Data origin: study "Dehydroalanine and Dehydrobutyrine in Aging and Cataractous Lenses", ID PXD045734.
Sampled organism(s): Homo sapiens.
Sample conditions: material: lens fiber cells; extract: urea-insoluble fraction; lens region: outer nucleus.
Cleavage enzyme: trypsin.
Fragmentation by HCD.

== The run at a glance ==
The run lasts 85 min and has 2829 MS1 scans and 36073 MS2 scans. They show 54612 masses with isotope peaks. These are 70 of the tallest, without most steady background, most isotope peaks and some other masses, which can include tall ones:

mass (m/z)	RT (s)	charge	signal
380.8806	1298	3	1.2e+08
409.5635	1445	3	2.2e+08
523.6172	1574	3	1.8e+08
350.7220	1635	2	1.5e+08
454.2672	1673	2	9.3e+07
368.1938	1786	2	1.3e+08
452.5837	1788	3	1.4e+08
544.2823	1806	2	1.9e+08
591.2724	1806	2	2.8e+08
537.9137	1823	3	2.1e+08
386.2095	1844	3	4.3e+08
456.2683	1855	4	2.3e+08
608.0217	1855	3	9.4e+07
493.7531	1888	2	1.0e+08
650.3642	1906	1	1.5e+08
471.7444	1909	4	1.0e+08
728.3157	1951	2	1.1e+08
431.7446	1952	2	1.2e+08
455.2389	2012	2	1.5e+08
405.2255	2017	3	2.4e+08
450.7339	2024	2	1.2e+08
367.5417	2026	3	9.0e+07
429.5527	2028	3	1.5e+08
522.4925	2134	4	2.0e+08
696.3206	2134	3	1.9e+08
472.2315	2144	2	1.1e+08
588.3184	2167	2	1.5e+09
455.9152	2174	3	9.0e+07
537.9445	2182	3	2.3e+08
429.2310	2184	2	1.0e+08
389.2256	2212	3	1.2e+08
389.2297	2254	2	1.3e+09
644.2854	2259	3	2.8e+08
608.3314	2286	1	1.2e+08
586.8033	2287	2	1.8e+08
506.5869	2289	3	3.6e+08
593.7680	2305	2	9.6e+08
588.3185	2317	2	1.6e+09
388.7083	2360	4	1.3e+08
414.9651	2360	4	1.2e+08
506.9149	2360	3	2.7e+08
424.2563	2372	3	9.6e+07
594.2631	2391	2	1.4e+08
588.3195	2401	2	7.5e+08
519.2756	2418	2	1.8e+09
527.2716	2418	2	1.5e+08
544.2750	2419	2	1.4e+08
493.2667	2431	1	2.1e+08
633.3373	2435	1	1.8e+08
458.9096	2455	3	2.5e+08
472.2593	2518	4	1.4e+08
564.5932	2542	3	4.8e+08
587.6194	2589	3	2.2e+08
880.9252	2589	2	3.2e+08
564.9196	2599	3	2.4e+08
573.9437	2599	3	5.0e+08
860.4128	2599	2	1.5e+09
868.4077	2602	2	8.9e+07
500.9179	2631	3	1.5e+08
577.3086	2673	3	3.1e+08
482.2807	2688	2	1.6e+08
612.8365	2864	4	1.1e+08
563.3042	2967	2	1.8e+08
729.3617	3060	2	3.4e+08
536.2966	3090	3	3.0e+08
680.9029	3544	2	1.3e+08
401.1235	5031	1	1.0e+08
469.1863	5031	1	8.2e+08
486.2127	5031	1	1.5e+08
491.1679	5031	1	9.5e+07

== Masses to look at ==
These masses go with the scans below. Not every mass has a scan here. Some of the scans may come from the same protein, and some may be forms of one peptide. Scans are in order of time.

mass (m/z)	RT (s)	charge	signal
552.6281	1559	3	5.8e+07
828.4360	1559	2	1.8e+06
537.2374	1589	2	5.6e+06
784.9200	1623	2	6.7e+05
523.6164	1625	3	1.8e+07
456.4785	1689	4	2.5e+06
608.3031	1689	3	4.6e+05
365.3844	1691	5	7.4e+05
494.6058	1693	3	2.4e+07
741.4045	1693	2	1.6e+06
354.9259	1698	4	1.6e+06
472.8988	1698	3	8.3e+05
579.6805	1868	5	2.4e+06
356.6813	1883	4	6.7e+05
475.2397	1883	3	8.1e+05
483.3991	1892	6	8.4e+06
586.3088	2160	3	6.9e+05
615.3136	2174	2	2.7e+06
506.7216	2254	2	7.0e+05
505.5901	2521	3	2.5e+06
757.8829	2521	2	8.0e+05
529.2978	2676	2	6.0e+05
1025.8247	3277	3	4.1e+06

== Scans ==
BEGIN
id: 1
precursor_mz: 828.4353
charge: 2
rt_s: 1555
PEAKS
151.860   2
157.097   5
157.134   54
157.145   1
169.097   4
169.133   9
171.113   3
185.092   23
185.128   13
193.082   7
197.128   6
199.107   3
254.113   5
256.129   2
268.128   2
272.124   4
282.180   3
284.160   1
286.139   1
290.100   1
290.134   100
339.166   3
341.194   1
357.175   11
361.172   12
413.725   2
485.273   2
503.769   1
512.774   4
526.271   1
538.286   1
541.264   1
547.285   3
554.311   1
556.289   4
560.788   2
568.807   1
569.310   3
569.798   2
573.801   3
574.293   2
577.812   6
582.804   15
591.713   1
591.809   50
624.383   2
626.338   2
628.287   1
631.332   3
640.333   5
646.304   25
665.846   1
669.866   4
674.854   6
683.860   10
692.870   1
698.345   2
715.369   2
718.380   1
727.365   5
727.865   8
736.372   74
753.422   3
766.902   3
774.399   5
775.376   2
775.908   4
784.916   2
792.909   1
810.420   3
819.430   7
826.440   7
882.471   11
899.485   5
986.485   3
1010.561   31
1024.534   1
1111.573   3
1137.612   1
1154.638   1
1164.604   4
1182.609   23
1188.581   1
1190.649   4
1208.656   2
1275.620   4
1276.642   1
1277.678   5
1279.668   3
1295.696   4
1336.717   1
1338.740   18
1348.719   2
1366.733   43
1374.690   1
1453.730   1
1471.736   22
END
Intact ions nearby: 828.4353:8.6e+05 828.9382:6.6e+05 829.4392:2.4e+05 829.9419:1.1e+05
ID: AIPVSREEKPTSAPSS
Posterior probability: 99%
Protein: Alpha-crystallin A chain (CRYAA, P02489)
Fragment ions: 157.097 = PS-28 internal; 157.134 = a2; 169.097 = AP internal; 169.133 = PV-28 internal; 171.113 = PT-28 internal; 185.092 = PS internal; 185.128 = b2; 193.082 = y2; 197.128 = PV internal; 199.107 = PT internal; 256.129 = SAP internal; 268.128 = PTS-18 internal; 272.124 = y3-18; 282.180 = b3; 284.160 = PVS internal; 286.139 = PTS internal; 290.134 = y3; 357.175 = PTSA internal; 361.172 = y4; 541.264 = PTSAPS internal; 554.311 = b10^2; 624.383 = b6; 628.287 = y7-18; 646.304 = y7; 698.345 = PVSREE internal; 727.365 = y14-18^2; 727.865 = y14-17^2; 736.372 = y14^2; 753.422 = b7; 766.902 = b15-18^2; 774.399 = y8; 775.908 = b15^2; 792.909 = y15^2; 819.430 = precursor-18^2; 882.471 = b8; 1010.561 = b9; 1188.581 = y11; 1190.649 = b11-18; 1208.656 = b11; 1275.620 = y12; 1277.678 = b12-18; 1295.696 = b12; 1338.740 = a13; 1348.719 = b13-18; 1366.733 = b13; 1374.690 = y13; 1453.730 = y14-18; 1471.736 = y14

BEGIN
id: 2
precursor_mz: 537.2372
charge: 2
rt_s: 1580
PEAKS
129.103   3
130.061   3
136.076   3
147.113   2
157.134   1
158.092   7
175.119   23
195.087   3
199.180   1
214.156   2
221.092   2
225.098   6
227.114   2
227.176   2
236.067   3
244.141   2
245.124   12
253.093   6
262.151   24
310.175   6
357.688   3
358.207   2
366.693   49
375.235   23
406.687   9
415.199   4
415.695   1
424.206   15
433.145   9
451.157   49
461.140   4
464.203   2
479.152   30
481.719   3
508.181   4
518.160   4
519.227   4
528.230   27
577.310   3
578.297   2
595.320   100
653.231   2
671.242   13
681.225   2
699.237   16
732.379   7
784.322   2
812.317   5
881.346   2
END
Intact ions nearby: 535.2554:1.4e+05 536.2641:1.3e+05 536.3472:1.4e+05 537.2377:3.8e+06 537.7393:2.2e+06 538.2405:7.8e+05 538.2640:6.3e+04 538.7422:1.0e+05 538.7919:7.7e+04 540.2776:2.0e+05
ID: [-17.0265]-QDDHGYISR
Posterior probability: 99%
Protein: Alpha-crystallin A chain (CRYAA, P02489)
Fragment ions: 136.076 = immonium Y; 158.092 = y1-17; 175.119 = y1; 195.087 = HG internal; 221.092 = GY internal; 225.098 = DH-28 internal; 244.141 = y2-18; 245.124 = y2-17; 253.093 = DH internal; 262.151 = y2; 357.688 = y6-18^2; 358.207 = y3-17; 366.693 = y6^2; 375.235 = y3; 415.199 = y7-18^2; 415.695 = y7-17^2; 424.206 = y7^2; 451.157 = a4; 461.140 = b4-18; 479.152 = b4; 481.719 = y8^2; 518.160 = b5-18; 528.230 = precursor-18^2; 577.310 = y5-18; 578.297 = y5-17; 595.320 = y5; 671.242 = a6; 681.225 = b6-18; 699.237 = b6; 732.379 = y6; 784.322 = a7; 812.317 = b7; 881.346 = b8-18

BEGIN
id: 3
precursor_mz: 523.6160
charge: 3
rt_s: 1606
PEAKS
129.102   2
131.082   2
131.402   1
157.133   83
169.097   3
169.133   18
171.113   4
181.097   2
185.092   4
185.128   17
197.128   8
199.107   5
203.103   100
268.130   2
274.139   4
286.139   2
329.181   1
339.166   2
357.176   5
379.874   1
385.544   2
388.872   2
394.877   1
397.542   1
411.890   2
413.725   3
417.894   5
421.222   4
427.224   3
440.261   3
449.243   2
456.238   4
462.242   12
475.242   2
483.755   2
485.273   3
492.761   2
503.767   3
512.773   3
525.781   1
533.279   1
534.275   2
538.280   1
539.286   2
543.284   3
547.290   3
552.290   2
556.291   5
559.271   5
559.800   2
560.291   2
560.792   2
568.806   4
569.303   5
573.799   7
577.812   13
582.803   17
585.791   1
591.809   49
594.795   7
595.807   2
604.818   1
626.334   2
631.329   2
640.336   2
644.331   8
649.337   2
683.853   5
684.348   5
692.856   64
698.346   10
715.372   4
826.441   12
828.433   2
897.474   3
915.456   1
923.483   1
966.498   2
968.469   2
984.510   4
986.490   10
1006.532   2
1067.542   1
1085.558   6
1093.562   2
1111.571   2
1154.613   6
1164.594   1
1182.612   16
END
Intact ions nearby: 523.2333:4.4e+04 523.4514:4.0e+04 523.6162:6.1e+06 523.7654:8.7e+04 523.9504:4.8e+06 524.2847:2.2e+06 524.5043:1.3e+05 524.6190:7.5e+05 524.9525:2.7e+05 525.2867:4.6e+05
Relative to scan 1, the neutral mass is about 87.03 Da lighter. Shared peaks include that scan's b2. Shifted by that mass, divided by the ion's charge: that scan's y3 to 203.103 (y2 here), y4 to 274.139 (y3 here), y7 to 559.271 (y6 here), y14^2 to 692.856 (y13^2 here).
ID: AIPVSREEKPTSAPS
Posterior probability: 85%
Alternative assignments: something else [15%]
Protein: Alpha-crystallin A chain (CRYAA, P02489)
Fragment ions: 157.133 = a2; 169.097 = AP internal; 169.133 = PV-28 internal; 171.113 = PT-28 internal; 181.097 = PT-18 internal; 185.092 = y2-18; 185.128 = b2; 197.128 = PV internal; 199.107 = PT internal; 203.103 = y2; 268.130 = PTS-18 internal; 274.139 = y3; 286.139 = PTS internal; 357.176 = PTSA internal; 440.261 = PVSR internal; 462.242 = y13^3; 543.284 = REEK internal; 559.271 = y6; 569.303 = PVSRE internal; 585.791 = y11-18^2; 594.795 = y11^2; 644.331 = y12^2; 683.853 = y13-18^2; 684.348 = y13-17^2; 692.856 = y13^2; 698.346 = PVSREE internal

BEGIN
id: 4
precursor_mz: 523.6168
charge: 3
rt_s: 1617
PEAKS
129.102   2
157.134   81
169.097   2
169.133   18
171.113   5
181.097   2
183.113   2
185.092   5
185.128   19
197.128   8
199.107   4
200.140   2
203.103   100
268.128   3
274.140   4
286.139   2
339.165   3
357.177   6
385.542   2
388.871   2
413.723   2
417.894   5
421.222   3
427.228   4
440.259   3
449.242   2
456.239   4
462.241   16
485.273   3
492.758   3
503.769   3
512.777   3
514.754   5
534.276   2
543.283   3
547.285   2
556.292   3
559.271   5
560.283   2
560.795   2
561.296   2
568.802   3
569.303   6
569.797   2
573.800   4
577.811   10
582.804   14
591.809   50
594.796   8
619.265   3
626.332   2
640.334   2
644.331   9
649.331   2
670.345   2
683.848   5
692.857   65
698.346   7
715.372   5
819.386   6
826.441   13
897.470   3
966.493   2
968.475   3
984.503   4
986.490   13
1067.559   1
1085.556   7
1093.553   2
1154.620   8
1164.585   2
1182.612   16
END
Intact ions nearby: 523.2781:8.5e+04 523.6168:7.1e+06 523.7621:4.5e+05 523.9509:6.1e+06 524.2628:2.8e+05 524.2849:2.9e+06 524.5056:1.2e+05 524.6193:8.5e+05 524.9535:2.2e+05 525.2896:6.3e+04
The same precursor as scan 3 and at about the same time. The peaks in common include scan 3's b2, y2, y3, y6, y11^2, y12^2, y13^2 and y13^3.
ID: AIPVSREEKPTSAPS
Posterior probability: 90%
Protein: Alpha-crystallin A chain (CRYAA, P02489)
Fragment ions: 157.134 = a2; 169.097 = AP internal; 169.133 = PV-28 internal; 171.113 = PT-28 internal; 181.097 = PT-18 internal; 185.092 = y2-18; 185.128 = b2; 197.128 = PV internal; 199.107 = PT internal; 203.103 = y2; 268.128 = PTS-18 internal; 274.140 = y3; 286.139 = PTS internal; 357.177 = PTSA internal; 440.259 = PVSR internal; 462.241 = y13^3; 559.271 = y6; 569.303 = PVSRE internal; 594.796 = y11^2; 644.331 = y12^2; 670.345 = y7-17; 683.848 = y13-18^2; 692.857 = y13^2; 698.346 = PVSREE internal

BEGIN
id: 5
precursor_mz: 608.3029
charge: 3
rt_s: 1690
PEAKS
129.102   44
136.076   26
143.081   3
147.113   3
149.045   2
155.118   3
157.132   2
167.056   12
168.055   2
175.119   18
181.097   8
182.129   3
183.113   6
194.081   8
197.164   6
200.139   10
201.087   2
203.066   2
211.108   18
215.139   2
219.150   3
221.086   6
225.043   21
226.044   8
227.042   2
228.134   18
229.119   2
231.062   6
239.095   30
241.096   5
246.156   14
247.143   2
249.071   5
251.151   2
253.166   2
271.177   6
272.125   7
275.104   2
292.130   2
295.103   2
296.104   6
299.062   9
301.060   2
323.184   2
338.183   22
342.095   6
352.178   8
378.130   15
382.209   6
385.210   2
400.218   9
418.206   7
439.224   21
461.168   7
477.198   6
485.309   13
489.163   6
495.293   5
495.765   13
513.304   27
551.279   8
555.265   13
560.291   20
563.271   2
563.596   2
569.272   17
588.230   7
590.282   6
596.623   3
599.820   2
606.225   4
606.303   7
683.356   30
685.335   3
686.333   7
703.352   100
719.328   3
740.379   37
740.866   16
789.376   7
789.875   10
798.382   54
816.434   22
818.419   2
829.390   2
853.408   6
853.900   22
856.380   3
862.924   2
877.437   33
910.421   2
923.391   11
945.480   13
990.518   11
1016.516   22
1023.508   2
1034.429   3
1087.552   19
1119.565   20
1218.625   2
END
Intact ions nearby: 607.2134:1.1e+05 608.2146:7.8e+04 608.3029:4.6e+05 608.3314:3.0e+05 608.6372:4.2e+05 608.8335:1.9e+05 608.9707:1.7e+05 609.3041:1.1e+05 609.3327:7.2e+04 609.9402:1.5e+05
ID: VQDDFVEIHGKHNER
Posterior probability: 99%
Protein: Alpha-crystallin A chain (CRYAA, P02489)
Fragment ions: 175.119 = y1; 200.139 = a2; 203.066 = DD-28 internal; 211.108 = b2-17; 219.150 = FV-28 internal; 228.134 = b2; 229.119 = VE internal; 231.062 = DD internal; 247.143 = FV internal; 251.151 = IH internal; 323.184 = HGK internal; 378.130 = DDF internal; 418.206 = y3; 439.224 = y7^2; 477.198 = DDFV internal; 495.765 = y8^2; 551.279 = y9-18^2; 555.265 = y4; 560.291 = y9^2; 588.230 = b5-17; 683.356 = y5; 703.352 = b12^2; 740.379 = y6; 740.866 = y12^2; 789.376 = y13-18^2; 789.875 = y13-17^2; 798.382 = y13^2; 853.408 = y14-18^2; 853.900 = y14-17^2; 877.437 = y7; 990.518 = y8; 1119.565 = y9; 1218.625 = y10

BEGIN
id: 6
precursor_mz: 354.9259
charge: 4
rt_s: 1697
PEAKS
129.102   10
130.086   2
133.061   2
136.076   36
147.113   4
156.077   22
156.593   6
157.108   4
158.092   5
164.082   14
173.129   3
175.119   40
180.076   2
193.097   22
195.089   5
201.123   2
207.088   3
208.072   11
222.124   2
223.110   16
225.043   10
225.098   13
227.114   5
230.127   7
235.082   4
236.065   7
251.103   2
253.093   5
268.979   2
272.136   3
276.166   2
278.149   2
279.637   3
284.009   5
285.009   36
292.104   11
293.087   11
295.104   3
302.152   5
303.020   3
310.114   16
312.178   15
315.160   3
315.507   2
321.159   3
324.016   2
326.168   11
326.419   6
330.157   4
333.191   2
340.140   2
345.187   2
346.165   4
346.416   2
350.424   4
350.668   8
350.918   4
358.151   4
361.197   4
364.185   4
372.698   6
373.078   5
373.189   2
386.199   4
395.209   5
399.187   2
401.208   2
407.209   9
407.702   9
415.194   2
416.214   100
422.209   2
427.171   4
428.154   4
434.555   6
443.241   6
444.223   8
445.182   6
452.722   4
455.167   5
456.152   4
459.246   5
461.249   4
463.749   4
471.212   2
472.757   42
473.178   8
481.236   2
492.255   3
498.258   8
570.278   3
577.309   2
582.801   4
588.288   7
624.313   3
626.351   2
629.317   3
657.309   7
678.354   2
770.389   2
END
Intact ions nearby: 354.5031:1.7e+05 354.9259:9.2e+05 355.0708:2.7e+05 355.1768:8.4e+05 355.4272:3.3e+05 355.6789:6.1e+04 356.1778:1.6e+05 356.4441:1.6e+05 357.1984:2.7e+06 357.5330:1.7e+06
ID: DHGYISREFHR
Posterior probability: 99%
Protein: Alpha-crystallin A chain (CRYAA, P02489)
Fragment ions: 136.076 = immonium Y; 156.593 = y2^2; 157.108 = y1-18; 158.092 = y1-17; 173.129 = IS-28 internal; 175.119 = y1; 195.089 = HG internal; 201.123 = IS internal; 225.098 = a2; 230.127 = y3^2; 235.082 = b2-18; 253.093 = b2; 292.104 = b3-18; 310.114 = b3; 312.178 = y2; 315.507 = y7^3; 326.168 = y10^4; 326.419 = y10^4 M+1; 350.424 = precursor-18^4; 350.668 = precursor-17^4; 350.918 = precursor-17^4 M+1; 358.151 = HGY internal; 364.185 = y5-17^2; 372.698 = y5^2; 407.209 = y6-18^2; 407.702 = y6-17^2; 416.214 = y6^2; 434.555 = y10^3; 445.182 = a4; 455.167 = b4-18; 459.246 = y3; 463.749 = y7-18^2; 471.212 = b8-17^2; 472.757 = y7^2; 473.178 = b4; 570.278 = y4-18; 582.801 = y9^2; 588.288 = y4

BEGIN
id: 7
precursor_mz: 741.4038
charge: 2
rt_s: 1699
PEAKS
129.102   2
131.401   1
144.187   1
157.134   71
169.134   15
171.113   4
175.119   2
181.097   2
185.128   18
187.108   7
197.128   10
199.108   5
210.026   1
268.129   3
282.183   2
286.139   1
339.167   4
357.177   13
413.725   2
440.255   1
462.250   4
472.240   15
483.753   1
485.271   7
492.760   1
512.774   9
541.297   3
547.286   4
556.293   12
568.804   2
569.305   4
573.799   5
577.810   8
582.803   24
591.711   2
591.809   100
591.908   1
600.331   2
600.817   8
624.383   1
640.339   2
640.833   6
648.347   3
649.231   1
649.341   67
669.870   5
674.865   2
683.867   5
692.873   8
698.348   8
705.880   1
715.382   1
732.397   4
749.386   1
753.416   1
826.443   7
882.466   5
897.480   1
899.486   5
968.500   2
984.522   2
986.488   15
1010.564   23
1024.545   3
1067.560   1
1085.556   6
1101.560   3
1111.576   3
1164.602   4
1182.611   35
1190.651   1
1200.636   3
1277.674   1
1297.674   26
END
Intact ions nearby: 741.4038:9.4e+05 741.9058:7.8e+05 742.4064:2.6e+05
Against scan 3, this peptide measures about 87.03 Da lighter. Shared peaks include scan 3's b2. Moved by the same mass, divided by the ion's charge: that scan's y3 to 187.108 (y2 here), y6 to 472.240 (y5 here), y12^2 to 600.817 (y11^2 here), y13^2 to 649.341 (y12^2 here).
ID: AIPVSREEKPTSAP
Posterior probability: 99%
Protein: Alpha-crystallin A chain (CRYAA, P02489)
Fragment ions: 157.134 = a2; 169.134 = PV-28 internal; 171.113 = PT-28 internal; 181.097 = PT-18 internal; 185.128 = b2; 187.108 = y2; 197.128 = PV internal; 199.108 = PT internal; 268.129 = PTS-18 internal; 282.183 = b3; 286.139 = PTS internal; 357.177 = y4-18; 472.240 = y5; 569.305 = PVSRE internal; 591.809 = y11-18^2; 600.331 = y6; 600.817 = y11^2; 624.383 = b6; 640.339 = y12-18^2; 640.833 = y12-17^2; 648.347 = b12^2; 649.341 = y12^2; 674.865 = b13-18^2; 683.867 = b13^2; 698.348 = PVSREE internal; 705.880 = y13^2; 732.397 = precursor-18^2; 753.416 = b7; 882.466 = b8; 1010.564 = b9; 1101.560 = y10; 1182.611 = y11-18; 1190.651 = b11-18; 1200.636 = y11; 1277.674 = b12-18; 1297.674 = y12

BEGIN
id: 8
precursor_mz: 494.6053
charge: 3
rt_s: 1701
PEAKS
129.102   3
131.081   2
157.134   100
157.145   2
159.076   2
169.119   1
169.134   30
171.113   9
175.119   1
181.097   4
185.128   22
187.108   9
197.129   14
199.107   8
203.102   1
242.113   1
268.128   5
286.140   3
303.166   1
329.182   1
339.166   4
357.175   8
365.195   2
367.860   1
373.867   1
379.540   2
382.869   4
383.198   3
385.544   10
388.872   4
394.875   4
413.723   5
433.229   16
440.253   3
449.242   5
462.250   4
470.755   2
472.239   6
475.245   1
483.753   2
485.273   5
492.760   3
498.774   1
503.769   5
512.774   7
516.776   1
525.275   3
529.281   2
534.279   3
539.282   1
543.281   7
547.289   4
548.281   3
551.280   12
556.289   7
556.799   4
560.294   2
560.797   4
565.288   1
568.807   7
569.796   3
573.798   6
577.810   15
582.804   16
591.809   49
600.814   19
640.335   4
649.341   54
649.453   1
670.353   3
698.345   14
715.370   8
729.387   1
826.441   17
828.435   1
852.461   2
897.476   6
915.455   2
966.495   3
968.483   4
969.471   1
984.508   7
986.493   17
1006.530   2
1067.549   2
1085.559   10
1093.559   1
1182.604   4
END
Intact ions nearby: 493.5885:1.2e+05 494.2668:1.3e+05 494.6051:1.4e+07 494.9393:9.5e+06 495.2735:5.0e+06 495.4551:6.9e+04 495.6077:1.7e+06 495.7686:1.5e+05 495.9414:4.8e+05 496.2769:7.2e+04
The same neutral mass as scan 7, in a different charge state and at about the same time. Recurring here: that scan's b2, y2, y5, y11^2 and y12^2.
ID: AIPVSREEKPTSAP
Posterior probability: 85%
Alternative assignments: something else [15%]
Protein: Alpha-crystallin A chain (CRYAA, P02489)
Fragment ions: 131.081 = SA-28 internal; 157.134 = a2; 159.076 = SA internal; 169.134 = PV-28 internal; 171.113 = PT-28 internal; 181.097 = PT-18 internal; 185.128 = b2; 187.108 = y2; 197.129 = PV internal; 199.107 = PT internal; 268.128 = PTS-18 internal; 286.140 = PTS internal; 357.175 = y4-18; 365.195 = y7^2; 433.229 = b8-17^2; 472.239 = y5; 551.280 = y10^2; 591.809 = y11-18^2; 600.814 = y11^2; 640.335 = y12-18^2; 649.341 = y12^2; 698.345 = PVSREE internal; 1182.604 = y11-18

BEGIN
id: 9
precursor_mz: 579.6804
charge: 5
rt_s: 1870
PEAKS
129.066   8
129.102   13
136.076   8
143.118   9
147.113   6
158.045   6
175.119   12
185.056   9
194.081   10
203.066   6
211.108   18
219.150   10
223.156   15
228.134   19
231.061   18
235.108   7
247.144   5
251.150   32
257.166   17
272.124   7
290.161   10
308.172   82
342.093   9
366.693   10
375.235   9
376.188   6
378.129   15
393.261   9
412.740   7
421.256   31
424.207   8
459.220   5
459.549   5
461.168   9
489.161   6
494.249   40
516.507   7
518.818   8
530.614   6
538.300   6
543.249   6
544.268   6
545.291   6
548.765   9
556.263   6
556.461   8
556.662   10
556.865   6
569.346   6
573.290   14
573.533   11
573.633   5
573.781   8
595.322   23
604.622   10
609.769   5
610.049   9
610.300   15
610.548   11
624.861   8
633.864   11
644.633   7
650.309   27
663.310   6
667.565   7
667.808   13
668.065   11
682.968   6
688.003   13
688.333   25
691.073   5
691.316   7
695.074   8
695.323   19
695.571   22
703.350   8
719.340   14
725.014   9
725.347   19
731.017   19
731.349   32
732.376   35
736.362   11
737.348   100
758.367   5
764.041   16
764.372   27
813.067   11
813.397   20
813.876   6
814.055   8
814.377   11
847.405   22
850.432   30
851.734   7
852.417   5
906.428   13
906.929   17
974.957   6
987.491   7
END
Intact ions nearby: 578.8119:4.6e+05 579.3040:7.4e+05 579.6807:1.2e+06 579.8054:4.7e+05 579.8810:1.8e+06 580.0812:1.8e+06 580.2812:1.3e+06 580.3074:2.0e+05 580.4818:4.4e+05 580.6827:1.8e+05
Against scan 5, the neutral mass is about 1071.48 Da heavier. Shared peaks include that scan's b2, b12^2 and y1. Shifted by that mass, divided by the ion's charge: scan 5's y7^2 to 974.957 (y16^2 here).
ID: VQDDFVEIHGKHNERQDDHGYISR
Posterior probability: 99%
Protein: Alpha-crystallin A chain (CRYAA, P02489)
Fragment ions: 136.076 = immonium Y; 175.119 = y1; 211.108 = b2-17; 228.134 = b2; 308.172 = IHG internal; 366.693 = y6^2; 375.235 = y3; 376.188 = FVE internal; 378.129 = DDF internal; 424.207 = y7^2; 459.220 = y11^3; 538.300 = y4; 595.322 = y5; 604.622 = y15^3; 650.309 = y16^3; 688.003 = y17^3; 688.333 = y17^3 M+1; 703.350 = b12^2; 731.017 = y18^3; 731.349 = y18^3 M+1; 732.376 = y6; 764.041 = y19^3; 764.372 = y19^3 M+1; 813.067 = y20^3; 813.397 = y20^3 M+1; 813.876 = y13^2; 847.405 = y7; 906.428 = y15^2; 906.929 = y15^2 M+1; 974.957 = y16^2

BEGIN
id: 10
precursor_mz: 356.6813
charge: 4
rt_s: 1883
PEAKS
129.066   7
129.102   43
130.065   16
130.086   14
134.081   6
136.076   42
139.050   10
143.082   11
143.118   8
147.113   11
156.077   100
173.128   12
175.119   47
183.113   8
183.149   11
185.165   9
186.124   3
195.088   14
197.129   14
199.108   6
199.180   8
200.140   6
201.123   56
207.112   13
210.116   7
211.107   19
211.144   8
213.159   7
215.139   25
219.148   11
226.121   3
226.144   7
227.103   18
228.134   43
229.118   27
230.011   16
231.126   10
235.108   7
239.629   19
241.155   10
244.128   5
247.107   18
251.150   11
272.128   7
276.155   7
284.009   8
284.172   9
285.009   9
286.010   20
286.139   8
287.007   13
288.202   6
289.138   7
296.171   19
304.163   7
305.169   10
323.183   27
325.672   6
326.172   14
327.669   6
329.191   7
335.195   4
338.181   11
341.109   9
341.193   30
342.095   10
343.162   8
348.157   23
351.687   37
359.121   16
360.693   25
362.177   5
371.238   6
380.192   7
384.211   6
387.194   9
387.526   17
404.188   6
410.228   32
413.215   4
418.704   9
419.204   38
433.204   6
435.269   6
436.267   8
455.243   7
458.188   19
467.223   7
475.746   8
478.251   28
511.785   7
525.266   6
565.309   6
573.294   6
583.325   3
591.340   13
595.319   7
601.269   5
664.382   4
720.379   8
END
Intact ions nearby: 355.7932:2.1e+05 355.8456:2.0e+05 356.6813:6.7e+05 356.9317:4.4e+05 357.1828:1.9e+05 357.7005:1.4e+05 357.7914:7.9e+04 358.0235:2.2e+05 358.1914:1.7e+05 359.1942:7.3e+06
Relative to scan 5, the neutral mass is about 399.19 Da lighter. The peaks in common include that scan's b2. Moved by the same mass, divided by the ion's charge: scan 5's y4 to 156.077 (y1 here), y5 to 284.172 (y2 here), y6 to 341.193 (y3 here), y7 to 478.251 (y4 here), y7^2 to 239.629 (y4^2 here).
ID: VQDDFVEIHGKH
Posterior probability: 99%
Protein: Alpha-crystallin A chain (CRYAA, P02489)
Fragment ions: 156.077 = y1; 200.140 = a2; 211.107 = b2-17; 228.134 = b2; 239.629 = y4^2; 284.172 = y2; 296.171 = y5^2; 323.183 = y3-18; 341.193 = y3; 343.162 = b3; 351.687 = y6-18^2; 359.121 = QDD internal; 360.693 = y6^2; 380.192 = EIH internal; 410.228 = y7^2; 436.267 = IHGK internal; 458.188 = b4; 478.251 = y4; 591.340 = y5; 720.379 = y6

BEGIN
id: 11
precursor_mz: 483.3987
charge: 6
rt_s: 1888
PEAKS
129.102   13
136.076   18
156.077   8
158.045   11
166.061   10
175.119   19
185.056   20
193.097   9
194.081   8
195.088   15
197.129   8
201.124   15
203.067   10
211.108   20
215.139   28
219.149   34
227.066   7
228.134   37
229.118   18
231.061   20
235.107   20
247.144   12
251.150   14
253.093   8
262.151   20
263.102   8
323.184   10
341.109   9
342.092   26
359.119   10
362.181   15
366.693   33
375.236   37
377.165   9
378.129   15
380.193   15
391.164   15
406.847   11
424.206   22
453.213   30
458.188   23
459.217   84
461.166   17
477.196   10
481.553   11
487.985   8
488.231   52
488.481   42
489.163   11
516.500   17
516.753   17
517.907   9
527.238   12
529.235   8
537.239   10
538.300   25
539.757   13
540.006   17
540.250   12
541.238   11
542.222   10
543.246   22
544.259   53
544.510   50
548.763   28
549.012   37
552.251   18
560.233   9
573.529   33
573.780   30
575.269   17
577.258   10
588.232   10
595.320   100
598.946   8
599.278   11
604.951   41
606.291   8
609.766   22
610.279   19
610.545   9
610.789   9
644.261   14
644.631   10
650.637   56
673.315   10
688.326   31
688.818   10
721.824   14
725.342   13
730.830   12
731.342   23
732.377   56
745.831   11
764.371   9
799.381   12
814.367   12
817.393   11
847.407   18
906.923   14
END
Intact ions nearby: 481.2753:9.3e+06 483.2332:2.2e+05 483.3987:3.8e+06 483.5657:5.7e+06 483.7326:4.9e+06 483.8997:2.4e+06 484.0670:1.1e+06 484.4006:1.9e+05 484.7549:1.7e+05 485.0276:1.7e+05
Relative to scan 9, this peptide measures about 0.98 Da heavier. The peaks in common include scan 9's y3, y4, y5, y6, y6^2, y7, y7^2 and y11^3. Shifted by that mass, divided by the ion's charge: that scan's y13^2 to 814.367, y15^2 to 906.923, y15^3 to 604.951, y16^3 to 650.637, y18^3 to 731.342.
ID: VQDDFVEIHGKHN[+0.9840]ERQDDHGYISR
Posterior probability: 70%
Alternative assignments: VQDDFVEIHGKHNERQ[+0.9840]DDHGYISR [25%]
The site of the modification is ambiguous.
Protein: Alpha-crystallin A chain (CRYAA, P02489)
Fragment ions, taking the likeliest candidate: 136.076 = immonium Y; 175.119 = y1; 211.108 = b2-17; 228.134 = b2; 262.151 = y2; 323.184 = HGK internal; 359.119 = QDD internal; 362.181 = EIH-18 internal; 366.693 = y6^2; 375.236 = y3; 378.129 = DDF internal; 380.193 = EIH internal; 424.206 = y7^2; 458.188 = b4; 459.217 = y11^3; 477.196 = DDFV internal; 529.235 = N[+0.9840]ERQ internal; 537.239 = y9-17^2; 538.300 = y4; 543.246 = y13^3; 588.232 = b5-17; 595.320 = y5; 604.951 = y15^3; 650.637 = y16^3; 688.326 = y11^2; 731.342 = y18^3; 732.377 = y6; 745.831 = y12^2; 764.371 = y19^3; 814.367 = y13^2; 847.407 = y7; 906.923 = y15^2

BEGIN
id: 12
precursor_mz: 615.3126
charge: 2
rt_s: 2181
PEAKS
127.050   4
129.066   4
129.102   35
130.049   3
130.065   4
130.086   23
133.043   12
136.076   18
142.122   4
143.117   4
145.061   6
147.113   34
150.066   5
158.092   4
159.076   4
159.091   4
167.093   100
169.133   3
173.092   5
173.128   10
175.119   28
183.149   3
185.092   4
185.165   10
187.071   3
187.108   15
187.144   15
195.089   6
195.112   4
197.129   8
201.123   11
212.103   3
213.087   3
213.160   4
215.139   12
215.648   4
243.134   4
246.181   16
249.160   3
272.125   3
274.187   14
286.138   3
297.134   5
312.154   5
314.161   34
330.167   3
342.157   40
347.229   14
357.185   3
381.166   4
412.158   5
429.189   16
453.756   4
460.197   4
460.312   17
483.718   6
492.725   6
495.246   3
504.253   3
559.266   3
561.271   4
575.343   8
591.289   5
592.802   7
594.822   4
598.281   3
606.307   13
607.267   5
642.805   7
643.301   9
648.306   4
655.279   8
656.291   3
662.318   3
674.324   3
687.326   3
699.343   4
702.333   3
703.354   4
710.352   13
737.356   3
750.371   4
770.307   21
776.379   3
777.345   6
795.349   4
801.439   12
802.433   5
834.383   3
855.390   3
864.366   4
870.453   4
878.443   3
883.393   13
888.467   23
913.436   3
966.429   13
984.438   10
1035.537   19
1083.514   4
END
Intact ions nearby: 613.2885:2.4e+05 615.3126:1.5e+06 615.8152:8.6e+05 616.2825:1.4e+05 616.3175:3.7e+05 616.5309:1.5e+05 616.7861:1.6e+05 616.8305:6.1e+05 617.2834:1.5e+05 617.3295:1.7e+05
ID: H[+57.0215]FSPEDLTVK
Posterior probability: 75%
Alternative assignments: [+57.0215]-HFSPEDLTVK [15%]
The site of the modification is ambiguous.
Protein: Alpha-crystallin A chain (CRYAA, P02489)
Fragment ions, taking the likeliest candidate: 129.102 = y1-18; 130.086 = y1-17; 147.113 = y1; 167.093 = a1; 173.128 = TV-28 internal; 185.092 = SP internal; 187.144 = LT-28 internal; 197.129 = LT-18 internal; 201.123 = TV internal; 215.139 = LT internal; 246.181 = y2; 312.154 = DLT-18 internal; 314.161 = a2; 330.167 = DLT internal; 342.157 = b2; 347.229 = y3; 429.189 = b3; 460.312 = y4; 483.718 = b8-18^2; 492.725 = b8^2; 575.343 = y5; 606.307 = precursor-18^2; 655.279 = b5; 770.307 = b6; 801.439 = y7; 870.453 = y8-18; 883.393 = b7; 888.467 = y8; 966.429 = b8-18; 984.438 = b8; 1035.537 = y9; 1083.514 = b9

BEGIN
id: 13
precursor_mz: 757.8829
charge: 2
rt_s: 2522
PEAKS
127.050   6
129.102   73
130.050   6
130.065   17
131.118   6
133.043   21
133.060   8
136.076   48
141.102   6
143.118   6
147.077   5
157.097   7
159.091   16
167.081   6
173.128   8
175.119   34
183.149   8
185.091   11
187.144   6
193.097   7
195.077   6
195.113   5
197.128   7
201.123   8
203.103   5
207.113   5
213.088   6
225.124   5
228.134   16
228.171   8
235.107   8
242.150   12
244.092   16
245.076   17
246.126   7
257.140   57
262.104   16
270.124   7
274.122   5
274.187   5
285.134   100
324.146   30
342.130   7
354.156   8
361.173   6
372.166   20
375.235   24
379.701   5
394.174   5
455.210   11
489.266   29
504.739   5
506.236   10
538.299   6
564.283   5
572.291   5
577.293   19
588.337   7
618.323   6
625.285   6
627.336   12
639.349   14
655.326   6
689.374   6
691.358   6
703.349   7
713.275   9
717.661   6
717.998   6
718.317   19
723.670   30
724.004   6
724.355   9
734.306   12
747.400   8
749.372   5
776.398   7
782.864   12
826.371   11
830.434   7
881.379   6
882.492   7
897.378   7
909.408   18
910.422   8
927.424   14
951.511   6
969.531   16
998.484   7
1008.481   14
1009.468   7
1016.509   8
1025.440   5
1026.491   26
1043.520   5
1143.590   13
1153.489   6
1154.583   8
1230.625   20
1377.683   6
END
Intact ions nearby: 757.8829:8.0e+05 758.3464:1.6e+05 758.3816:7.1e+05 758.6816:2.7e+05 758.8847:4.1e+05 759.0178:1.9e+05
ID: HFSPEDLTVKVQD
Posterior probability: 99%
Protein: Alpha-crystallin A chain (CRYAA, P02489)
Fragment ions: 244.092 = y2-18; 245.076 = y2-17; 257.140 = a2; 262.104 = y2; 285.134 = b2; 342.130 = PED internal; 354.156 = b3-18; 361.173 = y3; 372.166 = b3; 455.210 = b8-18^2; 489.266 = y4; 504.739 = b9-18^2; 572.291 = y10^2; 588.337 = y5; 618.323 = b11-18^2; 627.336 = b11^2; 655.326 = PEDLTV internal; 689.374 = y6; 691.358 = b12^2; 749.372 = precursor-17^2; 826.371 = b7; 909.408 = b8-18; 927.424 = b8; 1008.481 = b9-18; 1026.491 = b9; 1143.590 = y10; 1154.583 = b10; 1230.625 = y11; 1377.683 = y12

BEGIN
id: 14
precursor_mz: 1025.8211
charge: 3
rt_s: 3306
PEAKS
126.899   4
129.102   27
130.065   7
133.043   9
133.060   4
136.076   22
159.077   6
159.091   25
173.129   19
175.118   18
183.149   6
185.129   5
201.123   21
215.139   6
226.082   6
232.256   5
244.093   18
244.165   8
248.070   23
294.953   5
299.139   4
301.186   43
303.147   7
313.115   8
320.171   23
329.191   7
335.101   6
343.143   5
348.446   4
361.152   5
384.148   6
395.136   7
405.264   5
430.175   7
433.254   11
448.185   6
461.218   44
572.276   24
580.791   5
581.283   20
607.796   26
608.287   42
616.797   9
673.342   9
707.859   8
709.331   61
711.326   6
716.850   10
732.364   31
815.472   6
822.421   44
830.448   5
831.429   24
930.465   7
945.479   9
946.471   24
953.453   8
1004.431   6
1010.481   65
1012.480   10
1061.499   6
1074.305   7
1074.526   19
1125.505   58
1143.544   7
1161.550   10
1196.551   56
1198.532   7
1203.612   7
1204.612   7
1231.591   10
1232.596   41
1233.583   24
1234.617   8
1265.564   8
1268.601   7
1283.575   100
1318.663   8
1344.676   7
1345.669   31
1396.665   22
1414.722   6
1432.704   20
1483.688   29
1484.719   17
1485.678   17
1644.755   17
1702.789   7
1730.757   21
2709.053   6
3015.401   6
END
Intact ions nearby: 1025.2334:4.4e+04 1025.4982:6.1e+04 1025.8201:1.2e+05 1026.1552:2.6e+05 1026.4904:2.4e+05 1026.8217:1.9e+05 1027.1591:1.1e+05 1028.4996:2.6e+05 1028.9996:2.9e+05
ID: YRLPSN[+0.9840]VDQSALSC[+57.0215]SLSADGMLTFC[+57.0215]GPK
Posterior probability: 95%
Protein: Alpha-crystallin A chain (CRYAA, P02489)
Fragment ions: 129.102 = y1-18; 133.043 = immonium C(cam); 136.076 = immonium Y; 159.077 = SA internal; 173.129 = LS-28 internal; 185.129 = AL internal; 201.123 = LS internal; 215.139 = LT internal; 244.093 = DQ internal; 244.165 = y2; 248.070 = SC[+57.0215] internal; 301.186 = y3; 303.147 = b2-17; 320.171 = b2; 335.101 = SC[+57.0215]S internal; 343.143 = LSC[+57.0215]-18 internal; 361.152 = LSC[+57.0215] internal; 405.264 = a3; 433.254 = b3; 448.185 = LSC[+57.0215]S internal; 461.218 = y4; 572.276 = b10-18^2; 581.283 = b10^2; 607.796 = b11-18^2; 608.287 = y5; 616.797 = b11^2; 673.342 = b12^2; 707.859 = b13-18^2; 709.331 = y6; 716.850 = b13^2; 732.364 = b6; 822.421 = y7; 831.429 = b7; 946.471 = b8; 953.453 = y8; 1010.481 = y9; 1074.526 = b9; 1125.505 = y10; 1143.544 = b10-18; 1161.550 = b10; 1196.551 = y11; 1232.596 = b11; 1265.564 = y12-18; 1283.575 = y12; 1345.669 = b12; 1396.665 = y13; 1432.704 = b13; 1483.688 = y14; 1730.757 = y16

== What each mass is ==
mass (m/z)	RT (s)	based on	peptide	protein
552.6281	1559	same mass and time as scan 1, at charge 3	AIPVSREEKPTSAPSS	CRYAA
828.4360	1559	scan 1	AIPVSREEKPTSAPSS	CRYAA
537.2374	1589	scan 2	[-17.0265]-QDDHGYISR	CRYAA
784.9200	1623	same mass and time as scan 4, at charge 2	AIPVSREEKPTSAPS	CRYAA
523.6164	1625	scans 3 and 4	AIPVSREEKPTSAPS	CRYAA
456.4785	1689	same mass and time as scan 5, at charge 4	VQDDFVEIHGKHNER	CRYAA
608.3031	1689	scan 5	VQDDFVEIHGKHNER	CRYAA
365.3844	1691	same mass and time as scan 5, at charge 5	VQDDFVEIHGKHNER	CRYAA
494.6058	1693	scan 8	AIPVSREEKPTSAP	CRYAA
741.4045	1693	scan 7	AIPVSREEKPTSAP	CRYAA
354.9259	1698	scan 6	DHGYISREFHR	CRYAA
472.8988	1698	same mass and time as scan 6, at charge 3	DHGYISREFHR	CRYAA
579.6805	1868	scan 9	VQDDFVEIHGKHNERQDDHGYISR	CRYAA
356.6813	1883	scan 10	VQDDFVEIHGKH	CRYAA
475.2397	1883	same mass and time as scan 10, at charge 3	VQDDFVEIHGKH	CRYAA
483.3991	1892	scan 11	VQDDFVEIHGKHN[+0.9840]ERQDDHGYISR (site uncertain)	CRYAA
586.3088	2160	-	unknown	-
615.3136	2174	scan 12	H[+57.0215]FSPEDLTVK (site uncertain)	CRYAA
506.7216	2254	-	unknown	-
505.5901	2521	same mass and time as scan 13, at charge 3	HFSPEDLTVKVQD	CRYAA
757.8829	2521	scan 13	HFSPEDLTVKVQD	CRYAA
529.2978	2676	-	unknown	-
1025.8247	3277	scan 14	YRLPSN[+0.9840]VDQSALSC[+57.0215]SLSADGMLTFC[+57.0215]GPK	CRYAA

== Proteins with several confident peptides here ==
- Scans 1, 2, 3, 4, 5, 6, 7, 8, 9, 10, 11, 12, 13 and 14: 11 peptides of Alpha-crystallin A chain (CRYAA, P02489). These scans cover residues 79-116, 118-145 and 158-173 of its 173 residues.